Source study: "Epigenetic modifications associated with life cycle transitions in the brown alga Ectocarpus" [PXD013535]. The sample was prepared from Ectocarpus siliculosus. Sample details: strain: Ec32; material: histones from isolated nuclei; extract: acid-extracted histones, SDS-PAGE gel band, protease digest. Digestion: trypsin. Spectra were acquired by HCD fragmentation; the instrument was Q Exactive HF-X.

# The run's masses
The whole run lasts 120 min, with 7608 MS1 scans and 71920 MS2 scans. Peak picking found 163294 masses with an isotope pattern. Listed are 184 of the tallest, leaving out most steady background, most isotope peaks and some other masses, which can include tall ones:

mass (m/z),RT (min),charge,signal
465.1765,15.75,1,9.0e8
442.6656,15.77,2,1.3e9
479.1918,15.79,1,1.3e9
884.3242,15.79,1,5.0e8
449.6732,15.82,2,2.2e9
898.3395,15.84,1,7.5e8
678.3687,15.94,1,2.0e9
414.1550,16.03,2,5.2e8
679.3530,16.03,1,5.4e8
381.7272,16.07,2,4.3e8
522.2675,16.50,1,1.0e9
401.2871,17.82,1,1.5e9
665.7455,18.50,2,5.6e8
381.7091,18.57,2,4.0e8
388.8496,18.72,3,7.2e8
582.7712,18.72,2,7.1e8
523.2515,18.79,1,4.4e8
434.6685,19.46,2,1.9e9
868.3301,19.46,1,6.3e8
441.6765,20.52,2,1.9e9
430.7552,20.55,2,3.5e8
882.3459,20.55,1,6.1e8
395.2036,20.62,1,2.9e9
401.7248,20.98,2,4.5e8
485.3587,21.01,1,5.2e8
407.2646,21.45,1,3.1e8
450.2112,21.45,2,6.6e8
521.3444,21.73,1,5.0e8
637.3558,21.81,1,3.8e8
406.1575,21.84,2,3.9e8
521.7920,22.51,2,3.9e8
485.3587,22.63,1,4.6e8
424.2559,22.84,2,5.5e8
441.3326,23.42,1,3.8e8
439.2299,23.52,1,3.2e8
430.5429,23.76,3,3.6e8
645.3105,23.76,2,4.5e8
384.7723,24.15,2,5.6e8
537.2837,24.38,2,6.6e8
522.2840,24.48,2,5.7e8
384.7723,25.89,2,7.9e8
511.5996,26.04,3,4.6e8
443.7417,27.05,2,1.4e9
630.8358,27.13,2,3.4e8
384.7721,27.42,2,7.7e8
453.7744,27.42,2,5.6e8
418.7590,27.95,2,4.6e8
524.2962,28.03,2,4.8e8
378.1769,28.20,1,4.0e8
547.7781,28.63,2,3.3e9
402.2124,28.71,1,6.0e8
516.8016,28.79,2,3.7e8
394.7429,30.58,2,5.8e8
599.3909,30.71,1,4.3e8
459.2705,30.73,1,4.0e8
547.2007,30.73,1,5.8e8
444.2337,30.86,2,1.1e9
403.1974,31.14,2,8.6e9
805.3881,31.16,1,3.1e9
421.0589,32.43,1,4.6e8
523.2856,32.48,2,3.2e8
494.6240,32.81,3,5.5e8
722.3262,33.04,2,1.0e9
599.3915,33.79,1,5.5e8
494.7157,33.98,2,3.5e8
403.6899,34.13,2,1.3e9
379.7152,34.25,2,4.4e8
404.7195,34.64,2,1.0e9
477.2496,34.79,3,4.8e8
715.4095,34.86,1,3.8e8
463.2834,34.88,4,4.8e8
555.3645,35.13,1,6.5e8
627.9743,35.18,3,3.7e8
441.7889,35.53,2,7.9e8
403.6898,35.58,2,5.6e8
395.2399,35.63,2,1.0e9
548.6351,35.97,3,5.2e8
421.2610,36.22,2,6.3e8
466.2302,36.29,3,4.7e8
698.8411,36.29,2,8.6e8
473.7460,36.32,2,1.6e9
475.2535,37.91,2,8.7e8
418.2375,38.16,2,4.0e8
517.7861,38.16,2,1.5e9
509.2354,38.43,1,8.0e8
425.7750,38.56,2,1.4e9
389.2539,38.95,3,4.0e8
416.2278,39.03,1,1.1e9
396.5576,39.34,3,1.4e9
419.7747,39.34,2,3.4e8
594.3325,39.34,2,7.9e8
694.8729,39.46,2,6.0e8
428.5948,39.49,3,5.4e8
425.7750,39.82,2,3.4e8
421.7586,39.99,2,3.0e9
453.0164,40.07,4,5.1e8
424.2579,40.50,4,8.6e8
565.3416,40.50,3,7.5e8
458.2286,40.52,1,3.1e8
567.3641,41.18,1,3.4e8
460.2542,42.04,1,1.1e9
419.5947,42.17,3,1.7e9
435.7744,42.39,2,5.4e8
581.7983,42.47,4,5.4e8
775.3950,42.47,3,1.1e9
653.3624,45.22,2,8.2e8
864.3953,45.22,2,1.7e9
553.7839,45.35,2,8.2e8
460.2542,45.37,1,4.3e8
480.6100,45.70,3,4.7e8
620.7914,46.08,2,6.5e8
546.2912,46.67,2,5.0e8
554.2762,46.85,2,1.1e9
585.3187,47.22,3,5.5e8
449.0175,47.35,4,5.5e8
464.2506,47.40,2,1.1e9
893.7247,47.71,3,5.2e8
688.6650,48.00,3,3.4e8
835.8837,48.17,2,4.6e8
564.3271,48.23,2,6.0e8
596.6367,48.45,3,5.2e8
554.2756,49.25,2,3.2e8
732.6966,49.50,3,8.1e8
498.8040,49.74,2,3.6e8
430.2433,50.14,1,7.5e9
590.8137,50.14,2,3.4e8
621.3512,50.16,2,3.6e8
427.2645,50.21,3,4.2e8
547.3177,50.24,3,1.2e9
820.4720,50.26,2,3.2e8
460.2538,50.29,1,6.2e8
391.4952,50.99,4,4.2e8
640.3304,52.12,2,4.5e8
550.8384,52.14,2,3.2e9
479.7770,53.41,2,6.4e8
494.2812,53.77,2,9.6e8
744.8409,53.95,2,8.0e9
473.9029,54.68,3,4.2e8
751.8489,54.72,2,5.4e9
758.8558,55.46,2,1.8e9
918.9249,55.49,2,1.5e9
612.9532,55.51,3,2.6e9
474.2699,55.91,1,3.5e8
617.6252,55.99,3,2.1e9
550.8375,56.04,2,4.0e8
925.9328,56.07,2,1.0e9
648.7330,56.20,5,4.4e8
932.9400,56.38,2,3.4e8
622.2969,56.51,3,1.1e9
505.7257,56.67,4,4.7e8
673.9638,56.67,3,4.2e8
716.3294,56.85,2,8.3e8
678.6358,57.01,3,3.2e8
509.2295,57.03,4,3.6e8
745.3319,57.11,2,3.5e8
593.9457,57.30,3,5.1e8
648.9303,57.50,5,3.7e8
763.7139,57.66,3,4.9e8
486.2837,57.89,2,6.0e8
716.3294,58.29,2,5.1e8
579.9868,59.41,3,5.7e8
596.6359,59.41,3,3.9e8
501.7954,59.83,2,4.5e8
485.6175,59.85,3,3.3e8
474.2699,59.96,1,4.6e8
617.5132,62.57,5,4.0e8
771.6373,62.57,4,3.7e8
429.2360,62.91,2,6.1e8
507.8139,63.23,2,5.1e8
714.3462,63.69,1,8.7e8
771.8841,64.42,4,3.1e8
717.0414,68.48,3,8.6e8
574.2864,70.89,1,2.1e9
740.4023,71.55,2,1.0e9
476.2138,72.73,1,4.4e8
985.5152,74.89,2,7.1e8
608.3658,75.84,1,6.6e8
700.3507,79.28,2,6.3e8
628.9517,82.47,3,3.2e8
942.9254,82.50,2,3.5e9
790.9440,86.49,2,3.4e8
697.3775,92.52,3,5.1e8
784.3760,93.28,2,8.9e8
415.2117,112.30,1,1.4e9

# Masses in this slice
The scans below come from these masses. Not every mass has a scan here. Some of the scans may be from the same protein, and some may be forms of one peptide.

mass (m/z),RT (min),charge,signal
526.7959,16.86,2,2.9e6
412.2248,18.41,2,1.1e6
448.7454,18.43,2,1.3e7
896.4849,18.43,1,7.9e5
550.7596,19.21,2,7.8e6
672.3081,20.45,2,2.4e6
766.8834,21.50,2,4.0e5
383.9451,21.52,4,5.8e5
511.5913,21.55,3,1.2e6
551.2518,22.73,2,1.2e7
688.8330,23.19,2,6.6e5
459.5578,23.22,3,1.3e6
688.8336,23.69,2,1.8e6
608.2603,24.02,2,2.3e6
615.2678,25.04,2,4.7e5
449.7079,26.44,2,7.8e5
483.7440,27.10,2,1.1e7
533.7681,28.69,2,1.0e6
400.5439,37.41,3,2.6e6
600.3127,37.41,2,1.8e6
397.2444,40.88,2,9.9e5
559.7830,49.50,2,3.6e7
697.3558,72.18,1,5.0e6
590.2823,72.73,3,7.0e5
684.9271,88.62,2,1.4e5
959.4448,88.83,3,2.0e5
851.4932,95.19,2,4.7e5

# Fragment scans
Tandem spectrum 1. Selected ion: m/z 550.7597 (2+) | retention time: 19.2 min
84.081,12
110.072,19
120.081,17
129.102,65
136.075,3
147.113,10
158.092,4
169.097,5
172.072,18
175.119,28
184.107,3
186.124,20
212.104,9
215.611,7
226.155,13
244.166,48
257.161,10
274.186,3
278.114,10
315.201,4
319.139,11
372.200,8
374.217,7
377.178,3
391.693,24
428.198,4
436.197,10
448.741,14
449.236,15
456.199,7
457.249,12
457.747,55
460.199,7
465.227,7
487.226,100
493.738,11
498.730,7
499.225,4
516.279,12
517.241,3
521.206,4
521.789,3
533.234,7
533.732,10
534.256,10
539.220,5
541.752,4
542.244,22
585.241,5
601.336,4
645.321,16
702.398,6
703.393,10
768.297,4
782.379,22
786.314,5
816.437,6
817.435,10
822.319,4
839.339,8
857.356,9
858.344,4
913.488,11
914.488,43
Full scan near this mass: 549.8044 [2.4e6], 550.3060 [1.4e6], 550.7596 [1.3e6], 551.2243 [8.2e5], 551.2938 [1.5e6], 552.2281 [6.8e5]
Sequences that fit:
1. NGFHEGGSAPK, probability 99%
Assignments: {"129.102": "y1-H2O", "244.166": "y2", "391.693": "y8++", "542.244": "precursor-NH3++", "782.379": "y8", "110.072": "immonium H", "172.072": "b2", "120.081": "immonium F", "645.321": "y7", "226.155": "y2-H2O", "516.279": "y6", "84.081": "immonium K-NH3", "493.738": "y10++", "319.139": "b3", "147.113": "y1", "857.356": "b9", "839.339": "b9-H2O", "465.227": "y9++", "456.199": "b4", "585.241": "b5", "786.314": "b8", "315.201": "y3", "541.752": "precursor-H2O++"}

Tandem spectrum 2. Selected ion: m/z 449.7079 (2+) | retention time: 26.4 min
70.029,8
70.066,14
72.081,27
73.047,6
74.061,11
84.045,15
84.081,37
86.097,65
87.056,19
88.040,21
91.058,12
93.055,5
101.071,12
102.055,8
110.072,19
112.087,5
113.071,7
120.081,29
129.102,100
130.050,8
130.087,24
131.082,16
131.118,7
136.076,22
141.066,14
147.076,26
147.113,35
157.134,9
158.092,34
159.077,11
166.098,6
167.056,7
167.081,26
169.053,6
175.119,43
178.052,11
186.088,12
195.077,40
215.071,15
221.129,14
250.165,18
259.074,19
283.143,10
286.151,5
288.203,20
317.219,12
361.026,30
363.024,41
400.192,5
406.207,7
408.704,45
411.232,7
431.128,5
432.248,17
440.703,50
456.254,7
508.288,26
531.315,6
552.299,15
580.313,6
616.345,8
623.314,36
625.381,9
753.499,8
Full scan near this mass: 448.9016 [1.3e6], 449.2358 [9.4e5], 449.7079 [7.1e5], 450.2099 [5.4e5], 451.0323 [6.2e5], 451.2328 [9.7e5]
Sequences that fit: not identified

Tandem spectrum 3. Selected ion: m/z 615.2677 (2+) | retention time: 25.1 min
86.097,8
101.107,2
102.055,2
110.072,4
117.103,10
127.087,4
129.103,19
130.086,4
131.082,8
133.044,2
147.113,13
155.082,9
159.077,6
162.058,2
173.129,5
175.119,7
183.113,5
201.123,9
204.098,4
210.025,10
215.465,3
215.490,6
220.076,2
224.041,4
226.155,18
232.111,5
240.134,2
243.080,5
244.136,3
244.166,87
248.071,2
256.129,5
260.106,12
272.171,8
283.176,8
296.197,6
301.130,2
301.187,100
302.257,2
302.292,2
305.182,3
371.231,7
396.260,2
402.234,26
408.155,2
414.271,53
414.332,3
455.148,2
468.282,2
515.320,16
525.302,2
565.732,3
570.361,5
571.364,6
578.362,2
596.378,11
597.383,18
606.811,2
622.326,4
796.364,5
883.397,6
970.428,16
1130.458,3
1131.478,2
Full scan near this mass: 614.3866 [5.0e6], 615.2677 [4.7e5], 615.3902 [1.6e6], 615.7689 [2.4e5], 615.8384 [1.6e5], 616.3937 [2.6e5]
Sequences that fit:
1. VC(cam)SSC(pam)GYPGTK, probability 90%
Assignments: {"402.234": "y4", "129.103": "y1-H2O", "970.428": "y9", "147.113": "y1", "260.106": "b2", "883.397": "y8", "232.111": "a2", "796.364": "y7", "130.086": "y1-NH3", "622.326": "y6", "565.732": "y10++", "1130.458": "y10", "305.182": "y3", "133.044": "immonium C(cam)", "101.107": "immonium K"}

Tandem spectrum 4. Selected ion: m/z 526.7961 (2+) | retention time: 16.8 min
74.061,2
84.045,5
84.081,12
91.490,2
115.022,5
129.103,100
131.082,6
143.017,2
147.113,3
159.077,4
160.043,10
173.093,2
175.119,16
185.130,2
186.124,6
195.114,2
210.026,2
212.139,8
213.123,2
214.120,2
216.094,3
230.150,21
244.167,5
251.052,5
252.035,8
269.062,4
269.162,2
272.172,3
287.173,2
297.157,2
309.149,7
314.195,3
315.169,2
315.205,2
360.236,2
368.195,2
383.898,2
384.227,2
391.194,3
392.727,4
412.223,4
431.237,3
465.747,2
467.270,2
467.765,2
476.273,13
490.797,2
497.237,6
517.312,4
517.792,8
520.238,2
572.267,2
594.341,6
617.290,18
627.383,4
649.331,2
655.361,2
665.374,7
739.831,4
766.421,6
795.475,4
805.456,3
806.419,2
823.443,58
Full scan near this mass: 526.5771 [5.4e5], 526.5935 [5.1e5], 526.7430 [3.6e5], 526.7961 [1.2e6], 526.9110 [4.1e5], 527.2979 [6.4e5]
Sequences that fit:
1. TKGTASFGKR, probability 99%
Assignments: {"823.443": "y8", "230.150": "b2", "175.119": "y1", "476.273": "y9++", "84.081": "immonium K-NH3", "517.792": "precursor-H2O++", "212.139": "b2-H2O", "665.374": "y6", "766.421": "y7", "594.341": "y5", "412.223": "y8++", "213.123": "b2-NH3", "467.765": "y9-NH3++", "287.173": "b3", "74.061": "a1", "269.162": "b3-H2O", "360.236": "y3", "467.270": "y9-H2O++", "806.419": "y8-NH3"}

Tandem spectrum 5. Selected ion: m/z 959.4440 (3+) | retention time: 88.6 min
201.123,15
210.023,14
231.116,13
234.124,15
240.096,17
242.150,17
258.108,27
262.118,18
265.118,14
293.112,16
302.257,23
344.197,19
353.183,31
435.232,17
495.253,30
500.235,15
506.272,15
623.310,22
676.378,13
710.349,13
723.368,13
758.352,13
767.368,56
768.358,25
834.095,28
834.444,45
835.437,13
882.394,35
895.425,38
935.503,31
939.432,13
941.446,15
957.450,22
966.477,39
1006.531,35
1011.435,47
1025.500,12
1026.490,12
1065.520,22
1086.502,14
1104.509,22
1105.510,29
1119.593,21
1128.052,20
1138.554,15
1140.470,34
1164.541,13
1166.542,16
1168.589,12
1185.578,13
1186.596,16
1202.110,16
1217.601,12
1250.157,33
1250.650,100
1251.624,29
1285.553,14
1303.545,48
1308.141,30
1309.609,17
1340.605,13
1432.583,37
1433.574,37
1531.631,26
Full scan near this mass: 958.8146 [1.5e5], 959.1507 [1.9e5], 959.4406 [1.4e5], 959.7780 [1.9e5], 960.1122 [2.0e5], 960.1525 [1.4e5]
Sequences that fit:
1. EQIESLGAEFLQVEYEEDGSGAGGYAK, probability 99%
Assignments: {"767.368": "y9", "1303.545": "y13", "1011.435": "y11", "1433.574": "y14 M+1", "1432.583": "y14", "882.394": "y10", "1140.470": "y12", "353.183": "b3-H2O", "495.253": "y5", "1105.510": "b10 M+1", "258.108": "b2", "1531.631": "y15", "957.450": "b9", "623.310": "y7", "1104.509": "b10", "242.150": "internal LGA", "240.096": "b2-H2O", "500.235": "b4", "201.123": "y2-NH3", "1086.502": "b10-H2O", "710.349": "y8", "939.432": "b9-H2O", "1217.601": "b11"}
Apparently also in the isolation window: VMLMPEDKPETDLIM(ox)IATGTGIAPYR (3+, m/z 960.15): b2 231.116, b3 344.197, y3 435.232, y4 506.272, y6 676.378, y8 834.444, y10 1006.531

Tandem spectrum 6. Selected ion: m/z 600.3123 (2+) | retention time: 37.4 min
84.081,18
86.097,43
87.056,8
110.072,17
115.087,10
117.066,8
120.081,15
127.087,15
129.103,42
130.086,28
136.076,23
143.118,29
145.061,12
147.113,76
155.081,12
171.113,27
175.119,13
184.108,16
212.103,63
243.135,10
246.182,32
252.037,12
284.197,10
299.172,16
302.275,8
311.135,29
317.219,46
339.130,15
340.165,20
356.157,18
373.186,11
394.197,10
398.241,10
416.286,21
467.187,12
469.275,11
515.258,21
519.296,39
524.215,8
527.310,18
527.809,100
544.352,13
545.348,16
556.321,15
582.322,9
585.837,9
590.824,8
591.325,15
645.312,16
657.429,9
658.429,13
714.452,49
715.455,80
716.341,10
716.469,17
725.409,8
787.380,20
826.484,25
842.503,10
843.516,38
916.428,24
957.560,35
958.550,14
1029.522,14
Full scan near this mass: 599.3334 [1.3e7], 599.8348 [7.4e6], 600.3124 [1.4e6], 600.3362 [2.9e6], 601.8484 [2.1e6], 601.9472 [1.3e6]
Sequences that fit:
1. AVIEAAHEFGR, probability 99%
Assignments: {"86.097": "immonium L/I", "143.118": "a2", "171.113": "b2", "916.428": "y8", "515.258": "y9++", "787.380": "y7", "110.072": "immonium H", "645.312": "y5", "120.081": "immonium F", "1029.522": "y9", "175.119": "y1", "716.341": "y6", "284.197": "b3", "394.197": "y7++"}

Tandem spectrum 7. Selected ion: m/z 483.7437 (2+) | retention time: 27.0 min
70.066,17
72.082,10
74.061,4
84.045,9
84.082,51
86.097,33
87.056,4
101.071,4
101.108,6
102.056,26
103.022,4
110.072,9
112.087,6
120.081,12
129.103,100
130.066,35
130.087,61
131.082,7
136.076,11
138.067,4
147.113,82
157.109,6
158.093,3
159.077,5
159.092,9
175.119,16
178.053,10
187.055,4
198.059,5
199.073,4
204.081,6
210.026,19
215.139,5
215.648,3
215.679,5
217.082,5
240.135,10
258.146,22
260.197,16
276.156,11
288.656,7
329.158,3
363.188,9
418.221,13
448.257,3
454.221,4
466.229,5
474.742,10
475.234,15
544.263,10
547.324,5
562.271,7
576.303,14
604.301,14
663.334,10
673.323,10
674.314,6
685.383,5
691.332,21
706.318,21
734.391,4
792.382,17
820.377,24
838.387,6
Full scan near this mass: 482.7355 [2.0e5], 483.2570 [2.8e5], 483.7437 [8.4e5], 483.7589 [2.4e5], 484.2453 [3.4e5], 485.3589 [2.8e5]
Sequences that fit:
1. RFNWSEK, probability 85%
Assignments: {"129.103": "y1-H2O", "147.113": "y1", "130.087": "y1-NH3", "84.082": "immonium K-NH3", "102.056": "immonium E", "820.377": "b6", "258.146": "y2-H2O", "691.332": "b5", "792.382": "a6", "475.234": "precursor-NH3++", "576.303": "a4", "604.301": "b4", "418.221": "b3", "120.081": "immonium F", "276.156": "y2", "474.742": "precursor-H2O++", "663.334": "a5", "673.323": "b5-H2O", "363.188": "y3", "159.092": "immonium W", "84.045": "immonium E-H2O", "112.087": "immonium R-NH3", "101.108": "immonium K", "87.056": "immonium N"}

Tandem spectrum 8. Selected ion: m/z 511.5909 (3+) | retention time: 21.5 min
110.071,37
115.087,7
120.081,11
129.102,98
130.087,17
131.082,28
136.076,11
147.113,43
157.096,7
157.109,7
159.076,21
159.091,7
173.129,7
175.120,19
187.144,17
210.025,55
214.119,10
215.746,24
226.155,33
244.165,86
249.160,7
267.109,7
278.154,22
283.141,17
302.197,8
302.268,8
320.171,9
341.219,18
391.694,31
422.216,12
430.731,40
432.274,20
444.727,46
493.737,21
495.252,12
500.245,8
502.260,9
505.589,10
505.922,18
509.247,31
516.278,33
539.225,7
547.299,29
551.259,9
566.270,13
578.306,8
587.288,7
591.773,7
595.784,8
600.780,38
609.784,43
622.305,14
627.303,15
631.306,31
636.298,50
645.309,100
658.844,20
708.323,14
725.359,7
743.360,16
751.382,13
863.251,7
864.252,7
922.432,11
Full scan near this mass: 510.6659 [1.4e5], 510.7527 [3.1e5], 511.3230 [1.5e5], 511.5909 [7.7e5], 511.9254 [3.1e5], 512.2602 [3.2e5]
Compared with scan 1, this peptide measures about 432.25 Da heavier. Shared peaks include scan 1's y1, y2, y6, y8++ and y10++. Moved by the same mass: scan 1's b3 to 751.382 (b6 here).
Sequences that fit:
1. RFKN(deam)GFHEGGSAPK, probability 99%
Assignments: {"129.102": "y1-H2O", "244.165": "y2", "636.298": "b12-H2O++", "444.727": "b7++", "147.113": "y1", "609.784": "b11++", "600.780": "b11-H2O++", "110.071": "immonium H", "516.278": "y6", "226.155": "y2-H2O", "391.694": "y8++", "509.247": "b8++", "547.299": "b4", "131.082": "internal SA-CO", "493.737": "y10++", "159.076": "internal SA", "432.274": "b3", "505.922": "precursor-NH3+++", "130.087": "y1-NH3", "627.303": "y7-H2O", "566.270": "b10++", "751.382": "b6", "120.081": "immonium F", "505.589": "precursor-H2O+++", "551.259": "y11++", "500.245": "b8-H2O++", "267.109": "internal HE", "587.288": "b5-NH3"}

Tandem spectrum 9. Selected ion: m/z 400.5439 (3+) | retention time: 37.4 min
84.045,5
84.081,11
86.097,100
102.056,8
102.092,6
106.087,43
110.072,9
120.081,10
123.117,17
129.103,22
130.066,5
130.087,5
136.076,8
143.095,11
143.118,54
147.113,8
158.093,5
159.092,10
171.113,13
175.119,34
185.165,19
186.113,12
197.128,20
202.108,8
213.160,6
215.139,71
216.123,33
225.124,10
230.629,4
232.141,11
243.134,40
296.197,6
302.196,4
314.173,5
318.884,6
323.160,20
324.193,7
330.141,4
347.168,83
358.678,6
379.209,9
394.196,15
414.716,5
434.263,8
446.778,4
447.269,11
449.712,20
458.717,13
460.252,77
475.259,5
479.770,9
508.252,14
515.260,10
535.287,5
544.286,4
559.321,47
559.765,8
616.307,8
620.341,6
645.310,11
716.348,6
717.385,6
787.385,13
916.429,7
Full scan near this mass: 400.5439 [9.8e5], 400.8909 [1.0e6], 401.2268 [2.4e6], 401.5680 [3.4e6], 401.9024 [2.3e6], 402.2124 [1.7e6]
Same neutral mass as scan 6, at another charge and at about the same time. The peaks in common include scan 6's b2, y1, y5, y6, y7, y7++, y8 and y9++.
Sequences that fit:
1. AVIEAAHEFGR, probability 99%
Assignments: {"86.097": "immonium L/I", "143.118": "a2", "175.119": "y1", "323.160": "y5++", "449.712": "y8-H2O++", "394.196": "y7++", "508.252": "y4", "171.113": "b2", "787.385": "y7", "458.717": "y8++", "232.141": "y2", "645.310": "y5", "515.260": "y9++", "120.081": "immonium F", "379.209": "y3", "110.072": "immonium H", "102.056": "immonium E", "916.429": "y8", "716.348": "y6", "358.678": "y6++", "314.173": "internal IEA", "84.045": "immonium E-H2O", "158.093": "y1-NH3"}

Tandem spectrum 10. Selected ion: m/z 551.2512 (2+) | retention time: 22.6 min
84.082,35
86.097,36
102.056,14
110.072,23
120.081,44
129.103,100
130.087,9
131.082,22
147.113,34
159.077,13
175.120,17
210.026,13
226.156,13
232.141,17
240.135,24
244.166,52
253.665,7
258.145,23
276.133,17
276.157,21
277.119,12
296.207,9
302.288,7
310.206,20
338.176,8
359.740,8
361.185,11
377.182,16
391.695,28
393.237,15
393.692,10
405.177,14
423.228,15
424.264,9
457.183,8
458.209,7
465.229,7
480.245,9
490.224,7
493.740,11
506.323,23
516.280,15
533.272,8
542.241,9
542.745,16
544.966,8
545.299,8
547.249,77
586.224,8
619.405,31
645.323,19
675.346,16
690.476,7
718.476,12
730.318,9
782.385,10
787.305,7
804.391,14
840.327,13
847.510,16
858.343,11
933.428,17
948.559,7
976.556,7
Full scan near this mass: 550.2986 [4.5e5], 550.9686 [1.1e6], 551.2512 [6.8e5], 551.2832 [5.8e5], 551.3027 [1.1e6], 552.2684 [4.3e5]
Against scan 1, the neutral mass is about 0.98 Da heavier. The peaks in common include that scan's y1, y2, y6, y7, y8, y8++, y9++ and y10++. Moved by the same mass: scan 1's b4 to 457.183, b5 to 586.224, b8 to 787.305, b9 to 858.343.
Sequences that fit:
1. N(deam)GFHEGGSAPK, probability 99%
Assignments: {"129.103": "y1-H2O", "244.166": "y2", "120.081": "immonium F", "84.082": "immonium K-NH3", "147.113": "y1", "391.695": "y8++", "110.072": "immonium H", "645.323": "y7", "542.745": "precursor-NH3++", "516.280": "y6", "102.056": "immonium E", "840.327": "b9-H2O", "226.156": "y2-H2O", "858.343": "b9", "493.740": "y10++", "782.385": "y8", "130.087": "y1-NH3", "586.224": "b5", "457.183": "b4", "787.305": "b8", "465.229": "y9++"}

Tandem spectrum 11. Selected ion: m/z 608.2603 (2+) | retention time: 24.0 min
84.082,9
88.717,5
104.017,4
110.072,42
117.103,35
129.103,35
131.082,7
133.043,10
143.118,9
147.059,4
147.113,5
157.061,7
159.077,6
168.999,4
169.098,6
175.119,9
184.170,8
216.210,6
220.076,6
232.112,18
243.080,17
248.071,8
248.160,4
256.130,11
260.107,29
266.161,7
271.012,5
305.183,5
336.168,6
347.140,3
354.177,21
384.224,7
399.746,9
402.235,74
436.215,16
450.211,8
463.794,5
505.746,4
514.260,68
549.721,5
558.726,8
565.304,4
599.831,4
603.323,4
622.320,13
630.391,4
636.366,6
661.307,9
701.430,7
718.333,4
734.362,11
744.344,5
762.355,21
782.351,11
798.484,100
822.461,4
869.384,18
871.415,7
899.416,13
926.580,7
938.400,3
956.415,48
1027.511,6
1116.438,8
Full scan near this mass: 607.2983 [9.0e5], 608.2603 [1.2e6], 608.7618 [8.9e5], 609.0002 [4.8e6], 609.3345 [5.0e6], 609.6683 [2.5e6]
Compared with scan 3, this peptide measures about 14.01 Da lighter. Recurring here: that scan's b2, y1, y3, y4 and y6. Shifted by that mass, divided by the ion's charge: that scan's y7 to 782.351, y8 to 869.384, y9 to 956.415, y10 to 1116.438, y10++ to 558.726.
Sequences that fit:
1. VC(cam)SSC(cam)GYPGTK, probability 99%
Assignments: {"402.235": "y4", "956.415": "y9", "129.103": "y1-H2O", "260.107": "b2", "869.384": "y8", "232.112": "a2", "622.320": "y6", "256.130": "internal PGT", "782.351": "y7", "133.043": "immonium C(cam)", "84.082": "immonium K-NH3", "558.726": "y10++", "1116.438": "y10", "384.224": "y4-H2O", "305.183": "y3", "549.721": "y10-H2O++", "147.113": "y1", "248.160": "y2", "565.304": "y5", "938.400": "y9-H2O", "347.140": "b3"}
Apparently also in the isolation window: RGTMTNTHKPAATGIIR (3+, m/z 609.00): y1 175.119, y6 630.391, b6 661.307, y7 701.430, b7 762.355, y8 798.484, b8 899.416, y9 926.580, b9 1027.511

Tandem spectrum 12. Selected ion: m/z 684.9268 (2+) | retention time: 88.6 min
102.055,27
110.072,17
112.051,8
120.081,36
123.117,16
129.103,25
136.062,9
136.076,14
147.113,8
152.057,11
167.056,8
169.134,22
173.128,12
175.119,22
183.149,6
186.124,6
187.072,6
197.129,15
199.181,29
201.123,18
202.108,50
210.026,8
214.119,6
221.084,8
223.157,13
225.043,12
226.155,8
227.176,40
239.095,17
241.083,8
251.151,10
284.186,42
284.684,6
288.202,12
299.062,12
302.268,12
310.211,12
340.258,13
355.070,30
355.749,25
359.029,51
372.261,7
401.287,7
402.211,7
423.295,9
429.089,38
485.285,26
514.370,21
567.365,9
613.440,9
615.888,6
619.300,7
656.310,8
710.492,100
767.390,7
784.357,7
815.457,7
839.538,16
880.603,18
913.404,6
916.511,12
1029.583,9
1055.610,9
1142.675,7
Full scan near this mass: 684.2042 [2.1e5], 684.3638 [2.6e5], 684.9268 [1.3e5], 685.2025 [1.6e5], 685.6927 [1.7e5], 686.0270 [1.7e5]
Sequences that fit:
1. LLLLTDVAGVLNK, probability 90%
Assignments: {"227.176": "b2", "199.181": "a2", "129.103": "y1-H2O", "839.538": "b8", "340.258": "b3", "916.511": "y9", "1029.583": "y10", "147.113": "y1", "815.457": "y8", "1142.675": "y11"}
Apparently also in the isolation window: AGGGGGDALGAEEEGLPVLLLR (3+, m/z 684.36): y1 175.119, y2 288.202, y3 401.287, y4 514.370, y5 613.440, y6 710.492, b11 784.357, y8 880.603, b12 913.404

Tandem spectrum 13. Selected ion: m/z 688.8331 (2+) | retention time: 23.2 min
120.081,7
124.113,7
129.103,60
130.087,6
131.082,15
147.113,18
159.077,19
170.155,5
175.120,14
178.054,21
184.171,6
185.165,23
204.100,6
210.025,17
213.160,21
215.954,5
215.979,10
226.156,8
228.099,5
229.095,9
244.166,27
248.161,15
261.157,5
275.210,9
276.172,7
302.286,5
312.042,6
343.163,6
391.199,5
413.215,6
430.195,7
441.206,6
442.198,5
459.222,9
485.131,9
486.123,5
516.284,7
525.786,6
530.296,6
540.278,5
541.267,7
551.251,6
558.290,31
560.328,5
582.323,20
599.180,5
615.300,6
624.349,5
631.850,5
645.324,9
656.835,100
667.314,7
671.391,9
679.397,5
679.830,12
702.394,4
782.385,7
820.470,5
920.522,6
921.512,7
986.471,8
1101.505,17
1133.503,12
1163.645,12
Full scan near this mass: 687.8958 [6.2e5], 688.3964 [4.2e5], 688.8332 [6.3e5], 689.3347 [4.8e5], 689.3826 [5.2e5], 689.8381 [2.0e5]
Relative to scan 8, the neutral mass is about 156.10 Da lighter. Recurring here: that scan's y1, y2, y6 and y11++. Moved by the same mass: scan 8's b3 to 276.172 (b2 here), b4 to 391.199 (b3 here).
Sequences that fit:
1. FKN(deam)GFHEGGSAPK, probability 99%
Assignments: {"129.103": "y1-H2O", "244.166": "y2", "147.113": "y1", "1101.505": "y11", "679.830": "precursor-H2O++", "1133.503": "b11", "645.324": "y7", "986.471": "y10", "226.156": "y2-H2O", "516.284": "y6", "120.081": "immonium F", "782.385": "y8", "276.172": "b2", "615.300": "y12++", "130.087": "y1-NH3", "551.251": "y11++", "391.199": "b3"}

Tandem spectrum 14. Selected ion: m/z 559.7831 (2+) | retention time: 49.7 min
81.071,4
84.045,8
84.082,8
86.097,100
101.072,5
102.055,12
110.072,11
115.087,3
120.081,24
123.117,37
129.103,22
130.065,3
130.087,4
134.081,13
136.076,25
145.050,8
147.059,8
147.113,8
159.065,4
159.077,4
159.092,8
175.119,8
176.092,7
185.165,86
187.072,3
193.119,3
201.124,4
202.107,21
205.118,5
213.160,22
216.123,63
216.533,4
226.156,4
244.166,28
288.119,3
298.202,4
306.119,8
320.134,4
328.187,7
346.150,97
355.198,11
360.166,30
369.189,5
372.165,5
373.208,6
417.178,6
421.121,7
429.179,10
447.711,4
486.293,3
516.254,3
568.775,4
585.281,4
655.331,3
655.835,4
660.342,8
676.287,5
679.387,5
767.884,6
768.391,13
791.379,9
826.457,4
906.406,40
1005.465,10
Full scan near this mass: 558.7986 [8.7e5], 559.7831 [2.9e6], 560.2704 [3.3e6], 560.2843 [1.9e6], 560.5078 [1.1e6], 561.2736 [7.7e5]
Sequences that fit:
1. IVDEETGEVK, probability 90%
Assignments: {"86.097": "immonium L/I", "185.165": "a2", "906.406": "y8", "129.103": "y1-H2O", "213.160": "b2", "102.055": "immonium E", "1005.465": "y9", "791.379": "y7", "84.082": "immonium K-NH3", "147.113": "y1", "84.045": "immonium E-H2O", "328.187": "b3", "130.087": "y1-NH3", "288.119": "internal ETG"}

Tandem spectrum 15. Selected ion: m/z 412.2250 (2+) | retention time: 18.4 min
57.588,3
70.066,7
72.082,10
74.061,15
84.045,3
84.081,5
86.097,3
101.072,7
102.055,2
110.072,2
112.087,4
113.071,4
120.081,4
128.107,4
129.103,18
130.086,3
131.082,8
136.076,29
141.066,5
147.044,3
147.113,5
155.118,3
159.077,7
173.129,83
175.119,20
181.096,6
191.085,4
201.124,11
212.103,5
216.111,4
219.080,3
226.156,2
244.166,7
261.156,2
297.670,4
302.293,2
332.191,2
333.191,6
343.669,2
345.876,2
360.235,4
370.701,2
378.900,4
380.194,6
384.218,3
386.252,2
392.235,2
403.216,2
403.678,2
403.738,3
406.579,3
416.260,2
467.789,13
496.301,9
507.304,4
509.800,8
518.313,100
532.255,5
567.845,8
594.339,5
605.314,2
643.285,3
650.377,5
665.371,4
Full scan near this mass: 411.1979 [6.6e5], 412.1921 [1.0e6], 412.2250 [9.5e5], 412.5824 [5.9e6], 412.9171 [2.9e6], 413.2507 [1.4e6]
Compared with scan 4, this peptide measures about 229.14 Da lighter. Recurring here: scan 4's y1, y3, y5 and y6.
Sequences that fit:
1. GTASFGKR, probability 80%
Assignments: {"175.119": "y1", "74.061": "immonium T", "131.082": "a2", "159.077": "b2", "333.191": "y6++", "141.066": "b2-H2O", "84.081": "immonium K-NH3", "594.339": "y5", "212.103": "b3-H2O", "112.087": "immonium R-NH3", "297.670": "y5++", "507.304": "y4", "360.235": "y3", "120.081": "immonium F", "665.371": "y6", "403.216": "precursor-H2O++"}

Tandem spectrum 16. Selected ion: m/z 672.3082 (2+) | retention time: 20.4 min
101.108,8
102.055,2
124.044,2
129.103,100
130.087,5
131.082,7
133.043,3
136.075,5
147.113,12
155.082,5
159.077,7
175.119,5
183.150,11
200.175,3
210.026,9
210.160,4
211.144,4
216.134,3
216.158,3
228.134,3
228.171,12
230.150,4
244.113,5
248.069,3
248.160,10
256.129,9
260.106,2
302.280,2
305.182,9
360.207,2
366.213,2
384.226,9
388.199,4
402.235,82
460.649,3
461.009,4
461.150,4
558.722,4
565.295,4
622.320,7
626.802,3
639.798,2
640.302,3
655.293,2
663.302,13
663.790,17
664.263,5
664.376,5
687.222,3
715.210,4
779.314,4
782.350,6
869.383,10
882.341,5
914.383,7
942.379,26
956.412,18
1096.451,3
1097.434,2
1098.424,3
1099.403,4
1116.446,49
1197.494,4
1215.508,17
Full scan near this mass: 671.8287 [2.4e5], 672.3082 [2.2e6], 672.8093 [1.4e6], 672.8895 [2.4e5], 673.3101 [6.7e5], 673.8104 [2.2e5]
Compared with scan 11, this peptide measures about 128.10 Da heavier. Shared peaks include scan 11's y4, y5, y6, y7, y8, y9, y10 and y10++. Moved by the same mass: that scan's b2 to 388.199 (b3 here).
Sequences that fit:
1. KVC(cam)SSC(cam)GYPGTK, probability 99%
Assignments: {"129.103": "y1-H2O", "402.235": "y4", "1116.446": "y10", "942.379": "b8", "956.412": "y9", "663.790": "precursor-NH3++", "1215.508": "y11", "663.302": "precursor-H2O++", "147.113": "y1", "228.171": "b2", "248.160": "y2", "869.383": "y8", "256.129": "internal PGT", "384.226": "y4-H2O", "305.182": "y3", "101.108": "a1", "914.383": "a8", "159.077": "internal GT", "622.320": "y6", "131.082": "internal GT-CO", "782.350": "y7", "136.075": "immonium Y", "155.082": "internal PG", "130.087": "y1-NH3", "210.160": "b2-H2O", "1197.494": "b11", "211.144": "b2-NH3", "779.314": "b7", "388.199": "b3", "230.150": "y2-H2O", "1099.403": "y10-NH3", "565.295": "y5", "558.722": "y10++", "248.069": "internal C(cam)S", "1098.424": "y10-H2O", "1096.451": "b10", "200.175": "a2", "133.043": "immonium C(cam)", "260.106": "internal VC(cam)", "360.207": "a3"}

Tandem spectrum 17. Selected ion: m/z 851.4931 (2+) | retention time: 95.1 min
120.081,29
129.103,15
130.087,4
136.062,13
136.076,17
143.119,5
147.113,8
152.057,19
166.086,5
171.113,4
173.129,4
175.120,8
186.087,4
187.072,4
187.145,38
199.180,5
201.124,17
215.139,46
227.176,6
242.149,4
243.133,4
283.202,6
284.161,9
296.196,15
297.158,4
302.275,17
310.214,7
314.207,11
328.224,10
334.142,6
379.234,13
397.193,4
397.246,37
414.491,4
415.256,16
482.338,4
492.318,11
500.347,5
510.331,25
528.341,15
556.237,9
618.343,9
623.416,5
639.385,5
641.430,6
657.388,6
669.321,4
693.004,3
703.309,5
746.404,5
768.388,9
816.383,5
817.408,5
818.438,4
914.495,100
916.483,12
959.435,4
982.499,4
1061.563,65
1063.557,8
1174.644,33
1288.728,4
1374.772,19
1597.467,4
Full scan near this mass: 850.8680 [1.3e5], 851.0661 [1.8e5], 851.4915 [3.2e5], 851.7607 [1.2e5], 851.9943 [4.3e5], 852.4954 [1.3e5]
Sequences that fit:
1. TLISLLFPAQSGDLVK, probability 99%
Assignments: {"914.495": "y9", "1061.563": "y10", "215.139": "b2", "187.145": "a2", "397.246": "b4-H2O", "1174.644": "y11", "120.081": "immonium F", "510.331": "b5-H2O", "1374.772": "y13", "201.124": "internal IS", "415.256": "b4", "528.341": "b5", "296.196": "internal LIS-H2O", "129.103": "y1-H2O", "314.207": "internal LIS", "328.224": "b3", "556.237": "internal PAQSGD", "618.343": "y6", "147.113": "y1", "310.214": "b3-H2O", "641.430": "b6", "227.176": "internal LI", "746.404": "y7", "199.180": "internal LI-CO", "623.416": "b6-H2O", "500.347": "a5", "297.158": "internal PAQ", "173.129": "internal IS-CO", "130.087": "y1-NH3"}

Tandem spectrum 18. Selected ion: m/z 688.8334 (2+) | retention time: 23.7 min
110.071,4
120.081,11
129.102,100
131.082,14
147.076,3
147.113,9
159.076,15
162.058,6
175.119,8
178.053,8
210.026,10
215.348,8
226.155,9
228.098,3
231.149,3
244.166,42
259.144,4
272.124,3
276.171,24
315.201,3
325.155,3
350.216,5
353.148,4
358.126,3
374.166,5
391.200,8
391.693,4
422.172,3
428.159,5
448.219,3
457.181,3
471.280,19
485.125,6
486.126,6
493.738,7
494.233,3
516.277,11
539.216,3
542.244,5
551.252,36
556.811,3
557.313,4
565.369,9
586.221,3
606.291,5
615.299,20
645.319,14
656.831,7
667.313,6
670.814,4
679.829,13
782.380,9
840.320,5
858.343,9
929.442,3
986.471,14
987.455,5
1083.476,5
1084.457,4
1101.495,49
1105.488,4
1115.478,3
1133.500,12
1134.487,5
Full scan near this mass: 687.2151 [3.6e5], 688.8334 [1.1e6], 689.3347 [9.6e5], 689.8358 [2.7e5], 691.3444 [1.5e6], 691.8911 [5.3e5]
Same precursor as scan 13 and at about the same time. The peaks in common include that scan's y2, y6, y7, y8, y10, y11, y11++ and y12++.
Sequences that fit:
1. FKN(deam)GFHEGGSAPK, probability 99%
Assignments: {"129.102": "y1-H2O", "1101.495": "y11", "244.166": "y2", "551.252": "y11++", "276.171": "b2", "615.299": "y12++", "159.076": "internal SA", "645.319": "y7", "131.082": "internal SA-CO", "986.471": "y10", "679.829": "precursor-H2O++", "1133.500": "b11", "120.081": "immonium F", "516.277": "y6", "782.380": "y8", "226.155": "y2-H2O", "147.113": "y1", "391.200": "b3", "493.738": "y10++", "1083.476": "y11-H2O", "542.244": "y11-H2O++", "606.291": "y12-H2O++", "110.071": "immonium H", "259.144": "b2-NH3", "391.693": "y8++", "929.442": "y9", "315.201": "y3", "448.219": "b4", "457.181": "internal N(deam)GFH"}

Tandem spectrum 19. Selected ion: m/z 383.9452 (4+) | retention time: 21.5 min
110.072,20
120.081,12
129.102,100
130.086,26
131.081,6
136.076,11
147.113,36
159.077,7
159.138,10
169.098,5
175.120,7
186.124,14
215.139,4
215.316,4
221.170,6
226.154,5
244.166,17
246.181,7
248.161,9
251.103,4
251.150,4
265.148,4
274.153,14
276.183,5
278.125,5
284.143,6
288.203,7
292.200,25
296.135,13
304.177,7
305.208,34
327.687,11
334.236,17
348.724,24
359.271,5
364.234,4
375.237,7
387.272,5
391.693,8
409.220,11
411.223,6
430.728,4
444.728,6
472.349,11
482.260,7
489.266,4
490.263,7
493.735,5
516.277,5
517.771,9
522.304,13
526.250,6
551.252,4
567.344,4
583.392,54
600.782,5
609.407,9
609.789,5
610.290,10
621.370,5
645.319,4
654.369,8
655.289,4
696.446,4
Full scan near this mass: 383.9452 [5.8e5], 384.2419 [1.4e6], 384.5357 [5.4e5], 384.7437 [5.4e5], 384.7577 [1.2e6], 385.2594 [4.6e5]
The same neutral mass as scan 8, in a different charge state and at about the same time. Recurring here: scan 8's b7++, b11++, y1, y2, y6, y8++, y10++ and y11++.
Sequences that fit:
1. RFKN(deam)GFHEGGSAPK, probability 99%
Assignments: {"129.102": "y1-H2O", "147.113": "y1", "130.086": "y1-NH3", "110.072": "immonium H", "244.166": "y2", "274.153": "b4++", "120.081": "immonium F", "391.693": "y8++", "304.177": "b2", "444.728": "b7++", "226.154": "y2-H2O", "609.789": "b11++", "516.277": "y6", "493.735": "y10++", "600.782": "b11-H2O++", "276.183": "a2", "645.319": "y7", "551.252": "y11++", "265.148": "b4-H2O++"}

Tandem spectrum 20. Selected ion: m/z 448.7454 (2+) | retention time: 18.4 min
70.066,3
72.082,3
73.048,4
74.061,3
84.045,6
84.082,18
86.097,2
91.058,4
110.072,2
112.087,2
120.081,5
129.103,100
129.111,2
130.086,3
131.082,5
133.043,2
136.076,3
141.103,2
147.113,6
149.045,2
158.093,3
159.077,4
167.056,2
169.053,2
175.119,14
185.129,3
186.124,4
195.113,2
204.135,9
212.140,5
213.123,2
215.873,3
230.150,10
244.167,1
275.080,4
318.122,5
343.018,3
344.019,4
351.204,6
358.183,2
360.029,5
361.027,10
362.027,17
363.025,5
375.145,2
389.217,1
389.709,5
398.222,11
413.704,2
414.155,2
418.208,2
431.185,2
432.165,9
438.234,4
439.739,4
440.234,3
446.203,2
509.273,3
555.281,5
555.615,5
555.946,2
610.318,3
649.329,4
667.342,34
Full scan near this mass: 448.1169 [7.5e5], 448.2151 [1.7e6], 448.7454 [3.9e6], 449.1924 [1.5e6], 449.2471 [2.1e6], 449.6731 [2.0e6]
Relative to scan 4, this peptide measures about 156.10 Da lighter. The peaks in common include that scan's b2. Moved by the same mass: scan 4's y3 to 204.135 (y2 here), y5 to 438.234 (y4 here), y6 to 509.273 (y5 here), y7 to 610.318 (y6 here), y8 to 667.342 (y7 here).
Sequences that fit:
1. TKGTASFGK, probability 99%
Assignments: {"129.103": "y1-H2O", "667.342": "y7", "84.082": "immonium K-NH3", "398.222": "y8++", "230.150": "b2", "204.135": "y2", "351.204": "y3", "147.113": "y1", "120.081": "immonium F", "389.709": "y8-NH3++", "212.140": "b2-H2O", "438.234": "y4", "439.739": "precursor-H2O++", "186.124": "y2-H2O", "649.329": "y7-H2O", "610.318": "y6", "509.273": "y5", "74.061": "a1", "440.234": "precursor-NH3++", "130.086": "y1-NH3", "213.123": "b2-NH3", "389.217": "y8-H2O++"}

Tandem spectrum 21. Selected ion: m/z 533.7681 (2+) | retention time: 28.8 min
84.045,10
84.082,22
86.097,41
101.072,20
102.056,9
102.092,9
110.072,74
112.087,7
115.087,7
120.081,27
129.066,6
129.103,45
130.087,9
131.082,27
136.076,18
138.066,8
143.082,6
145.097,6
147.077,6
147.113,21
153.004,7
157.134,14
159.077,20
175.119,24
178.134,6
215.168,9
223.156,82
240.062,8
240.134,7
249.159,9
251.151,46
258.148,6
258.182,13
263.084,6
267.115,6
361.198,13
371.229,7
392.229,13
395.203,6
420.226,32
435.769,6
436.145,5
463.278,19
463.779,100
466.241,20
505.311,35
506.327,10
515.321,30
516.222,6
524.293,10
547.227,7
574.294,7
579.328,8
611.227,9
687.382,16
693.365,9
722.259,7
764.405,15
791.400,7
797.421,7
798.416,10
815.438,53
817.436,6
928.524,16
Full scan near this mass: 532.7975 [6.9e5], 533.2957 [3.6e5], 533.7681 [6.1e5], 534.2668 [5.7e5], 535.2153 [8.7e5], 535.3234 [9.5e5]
Sequences that fit:
1. SSQANIAGYR, probability 90%
Assignments: {"86.097": "immonium L/I", "175.119": "y1", "466.241": "y4", "101.072": "immonium Q", "136.076": "immonium Y", "764.405": "y7", "84.045": "immonium Q-NH3", "693.365": "y6", "579.328": "y5", "112.087": "immonium R-NH3", "147.077": "a2", "395.203": "y3"}

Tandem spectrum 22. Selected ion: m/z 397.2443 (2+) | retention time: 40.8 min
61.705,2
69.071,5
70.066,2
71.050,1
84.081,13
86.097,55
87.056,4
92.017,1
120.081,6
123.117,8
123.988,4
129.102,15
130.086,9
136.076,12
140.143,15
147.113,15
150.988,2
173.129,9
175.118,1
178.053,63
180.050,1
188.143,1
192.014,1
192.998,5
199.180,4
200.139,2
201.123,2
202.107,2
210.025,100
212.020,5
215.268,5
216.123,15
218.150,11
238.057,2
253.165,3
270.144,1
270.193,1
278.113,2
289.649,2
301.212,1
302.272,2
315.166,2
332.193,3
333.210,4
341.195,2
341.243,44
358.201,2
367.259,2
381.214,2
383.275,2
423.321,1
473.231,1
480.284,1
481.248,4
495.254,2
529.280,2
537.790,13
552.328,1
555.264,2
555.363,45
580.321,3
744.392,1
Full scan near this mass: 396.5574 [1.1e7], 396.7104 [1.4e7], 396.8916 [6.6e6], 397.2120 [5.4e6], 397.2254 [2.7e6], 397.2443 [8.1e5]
Sequences that fit:
1. SLIVYAK, probability 80%
Assignments: {"86.097": "immonium L/I", "147.113": "y1", "129.102": "y1-H2O", "84.081": "immonium K-NH3", "136.076": "immonium Y", "218.150": "y2", "130.086": "y1-NH3", "173.129": "a2", "200.139": "y2-H2O", "201.123": "b2", "381.214": "y3", "480.284": "y4"}

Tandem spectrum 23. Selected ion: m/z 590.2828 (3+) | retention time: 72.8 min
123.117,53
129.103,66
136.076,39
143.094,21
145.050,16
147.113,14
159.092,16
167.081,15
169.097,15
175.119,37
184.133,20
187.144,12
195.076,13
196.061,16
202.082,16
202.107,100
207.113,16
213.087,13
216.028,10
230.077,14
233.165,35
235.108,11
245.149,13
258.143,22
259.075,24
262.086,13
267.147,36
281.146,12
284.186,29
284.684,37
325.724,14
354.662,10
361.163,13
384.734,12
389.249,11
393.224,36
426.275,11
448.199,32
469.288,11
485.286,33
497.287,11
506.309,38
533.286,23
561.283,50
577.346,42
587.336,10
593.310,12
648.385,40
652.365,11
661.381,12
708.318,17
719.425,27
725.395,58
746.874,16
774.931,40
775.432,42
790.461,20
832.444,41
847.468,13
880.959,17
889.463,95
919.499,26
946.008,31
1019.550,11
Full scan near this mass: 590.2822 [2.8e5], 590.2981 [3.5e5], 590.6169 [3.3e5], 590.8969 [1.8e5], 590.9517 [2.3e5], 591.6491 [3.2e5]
Sequences that fit:
1. EM(ox)SDGWKEAAAALFAR, probability 99%
Assignments: {"577.346": "y5", "648.385": "y6", "506.309": "y4", "175.119": "y1", "393.224": "y3", "719.425": "y7", "919.499": "y9", "259.075": "b2-H2O", "790.461": "y8", "746.874": "y14++", "159.092": "immonium W", "213.087": "b2-CH4SO"}
Apparently also in the isolation window: RGM(ox)SIM(ox)NSFINDVFERVAGESGKLTR (5+, m/z 590.10): b3 361.163, y3 389.249, b4 448.199, b5 561.283, b6 708.318, y8 847.468

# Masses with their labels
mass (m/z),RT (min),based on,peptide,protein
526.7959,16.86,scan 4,TKGTASFGKR,Ribosomal protein L37 (D7FHF6)
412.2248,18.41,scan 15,GTASFGKR (uncertain),"Ribosomal protein L37 (D7FHF6), if the peptide is right"
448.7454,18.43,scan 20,TKGTASFGK,Ribosomal protein L37 (D7FHF6)
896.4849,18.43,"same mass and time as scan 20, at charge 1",TKGTASFGK,Ribosomal protein L37 (D7FHF6)
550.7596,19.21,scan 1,NGFHEGGSAPK,Ribosomal protein L37 (D7FHF6)
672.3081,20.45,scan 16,KVC(cam)SSC(cam)GYPGTK,Ribosomal protein L37 (D7FHF6)
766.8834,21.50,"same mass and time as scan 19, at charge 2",RFKN(deam)GFHEGGSAPK,Ribosomal protein L37 (D7FHF6)
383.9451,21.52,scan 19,RFKN(deam)GFHEGGSAPK,Ribosomal protein L37 (D7FHF6)
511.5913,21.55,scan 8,RFKN(deam)GFHEGGSAPK,Ribosomal protein L37 (D7FHF6)
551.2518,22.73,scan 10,N(deam)GFHEGGSAPK,Ribosomal protein L37 (D7FHF6)
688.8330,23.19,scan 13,FKN(deam)GFHEGGSAPK,Ribosomal protein L37 (D7FHF6)
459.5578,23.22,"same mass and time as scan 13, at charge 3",FKN(deam)GFHEGGSAPK,Ribosomal protein L37 (D7FHF6)
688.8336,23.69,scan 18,FKN(deam)GFHEGGSAPK,Ribosomal protein L37 (D7FHF6)
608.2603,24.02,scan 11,VC(cam)SSC(cam)GYPGTK,Ribosomal protein L37 (D7FHF6)
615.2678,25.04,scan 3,VC(cam)SSC(pam)GYPGTK,Ribosomal protein L37 (D7FHF6)
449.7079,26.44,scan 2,unassigned,-
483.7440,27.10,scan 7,RFNWSEK,Ribosomal protein L37 (D7FHF6)
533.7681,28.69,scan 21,SSQANIAGYR,proton-translocating NAD(P)(+) transhydrogenase (D8LSE0)
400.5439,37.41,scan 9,AVIEAAHEFGR,proton-translocating NAD(P)(+) transhydrogenase (D8LSE0)
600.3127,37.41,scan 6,AVIEAAHEFGR,proton-translocating NAD(P)(+) transhydrogenase (D8LSE0)
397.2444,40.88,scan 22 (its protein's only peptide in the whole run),SLIVYAK (uncertain),"nad9, if the peptide is right (rests on one peptide)"
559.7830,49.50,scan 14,IVDEETGEVK,ARGB
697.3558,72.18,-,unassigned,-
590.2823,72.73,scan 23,EM(ox)SDGWKEAAAALFAR,proton-translocating NAD(P)(+) transhydrogenase (D8LSE0)
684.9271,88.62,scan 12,LLLLTDVAGVLNK,ARGB
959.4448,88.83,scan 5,EQIESLGAEFLQVEYEEDGSGAGGYAK,proton-translocating NAD(P)(+) transhydrogenase (D8LSE0)
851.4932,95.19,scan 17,TLISLLFPAQSGDLVK,proton-translocating NAD(P)(+) transhydrogenase (D8LSE0)

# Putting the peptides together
- Scans 1, 3, 4, 7, 8, 10, 11, 13, 16, 18, 19 and 20: 8 peptides of Ribosomal protein L37 (Esi_0108_0010, D7FHF6). These scans cover residues 2-11, 32-43, 46-52 and 73-86 of its 92 residues. Scan 15 may belong here too.
- Scans 5, 6, 9, 17, 21 and 23: 5 peptides of proton-translocating NAD(P)(+) transhydrogenase (Esi_0072_0041, D8LSE0). These scans cover residues 63-78, 107-127 and 178-220 of its 882 residues.
- Scans 12 and 14: 2 peptides of acetylglutamate kinase (ARGB, D8LH55). These scans cover residues 203-212 and 274-286 of its 359 residues.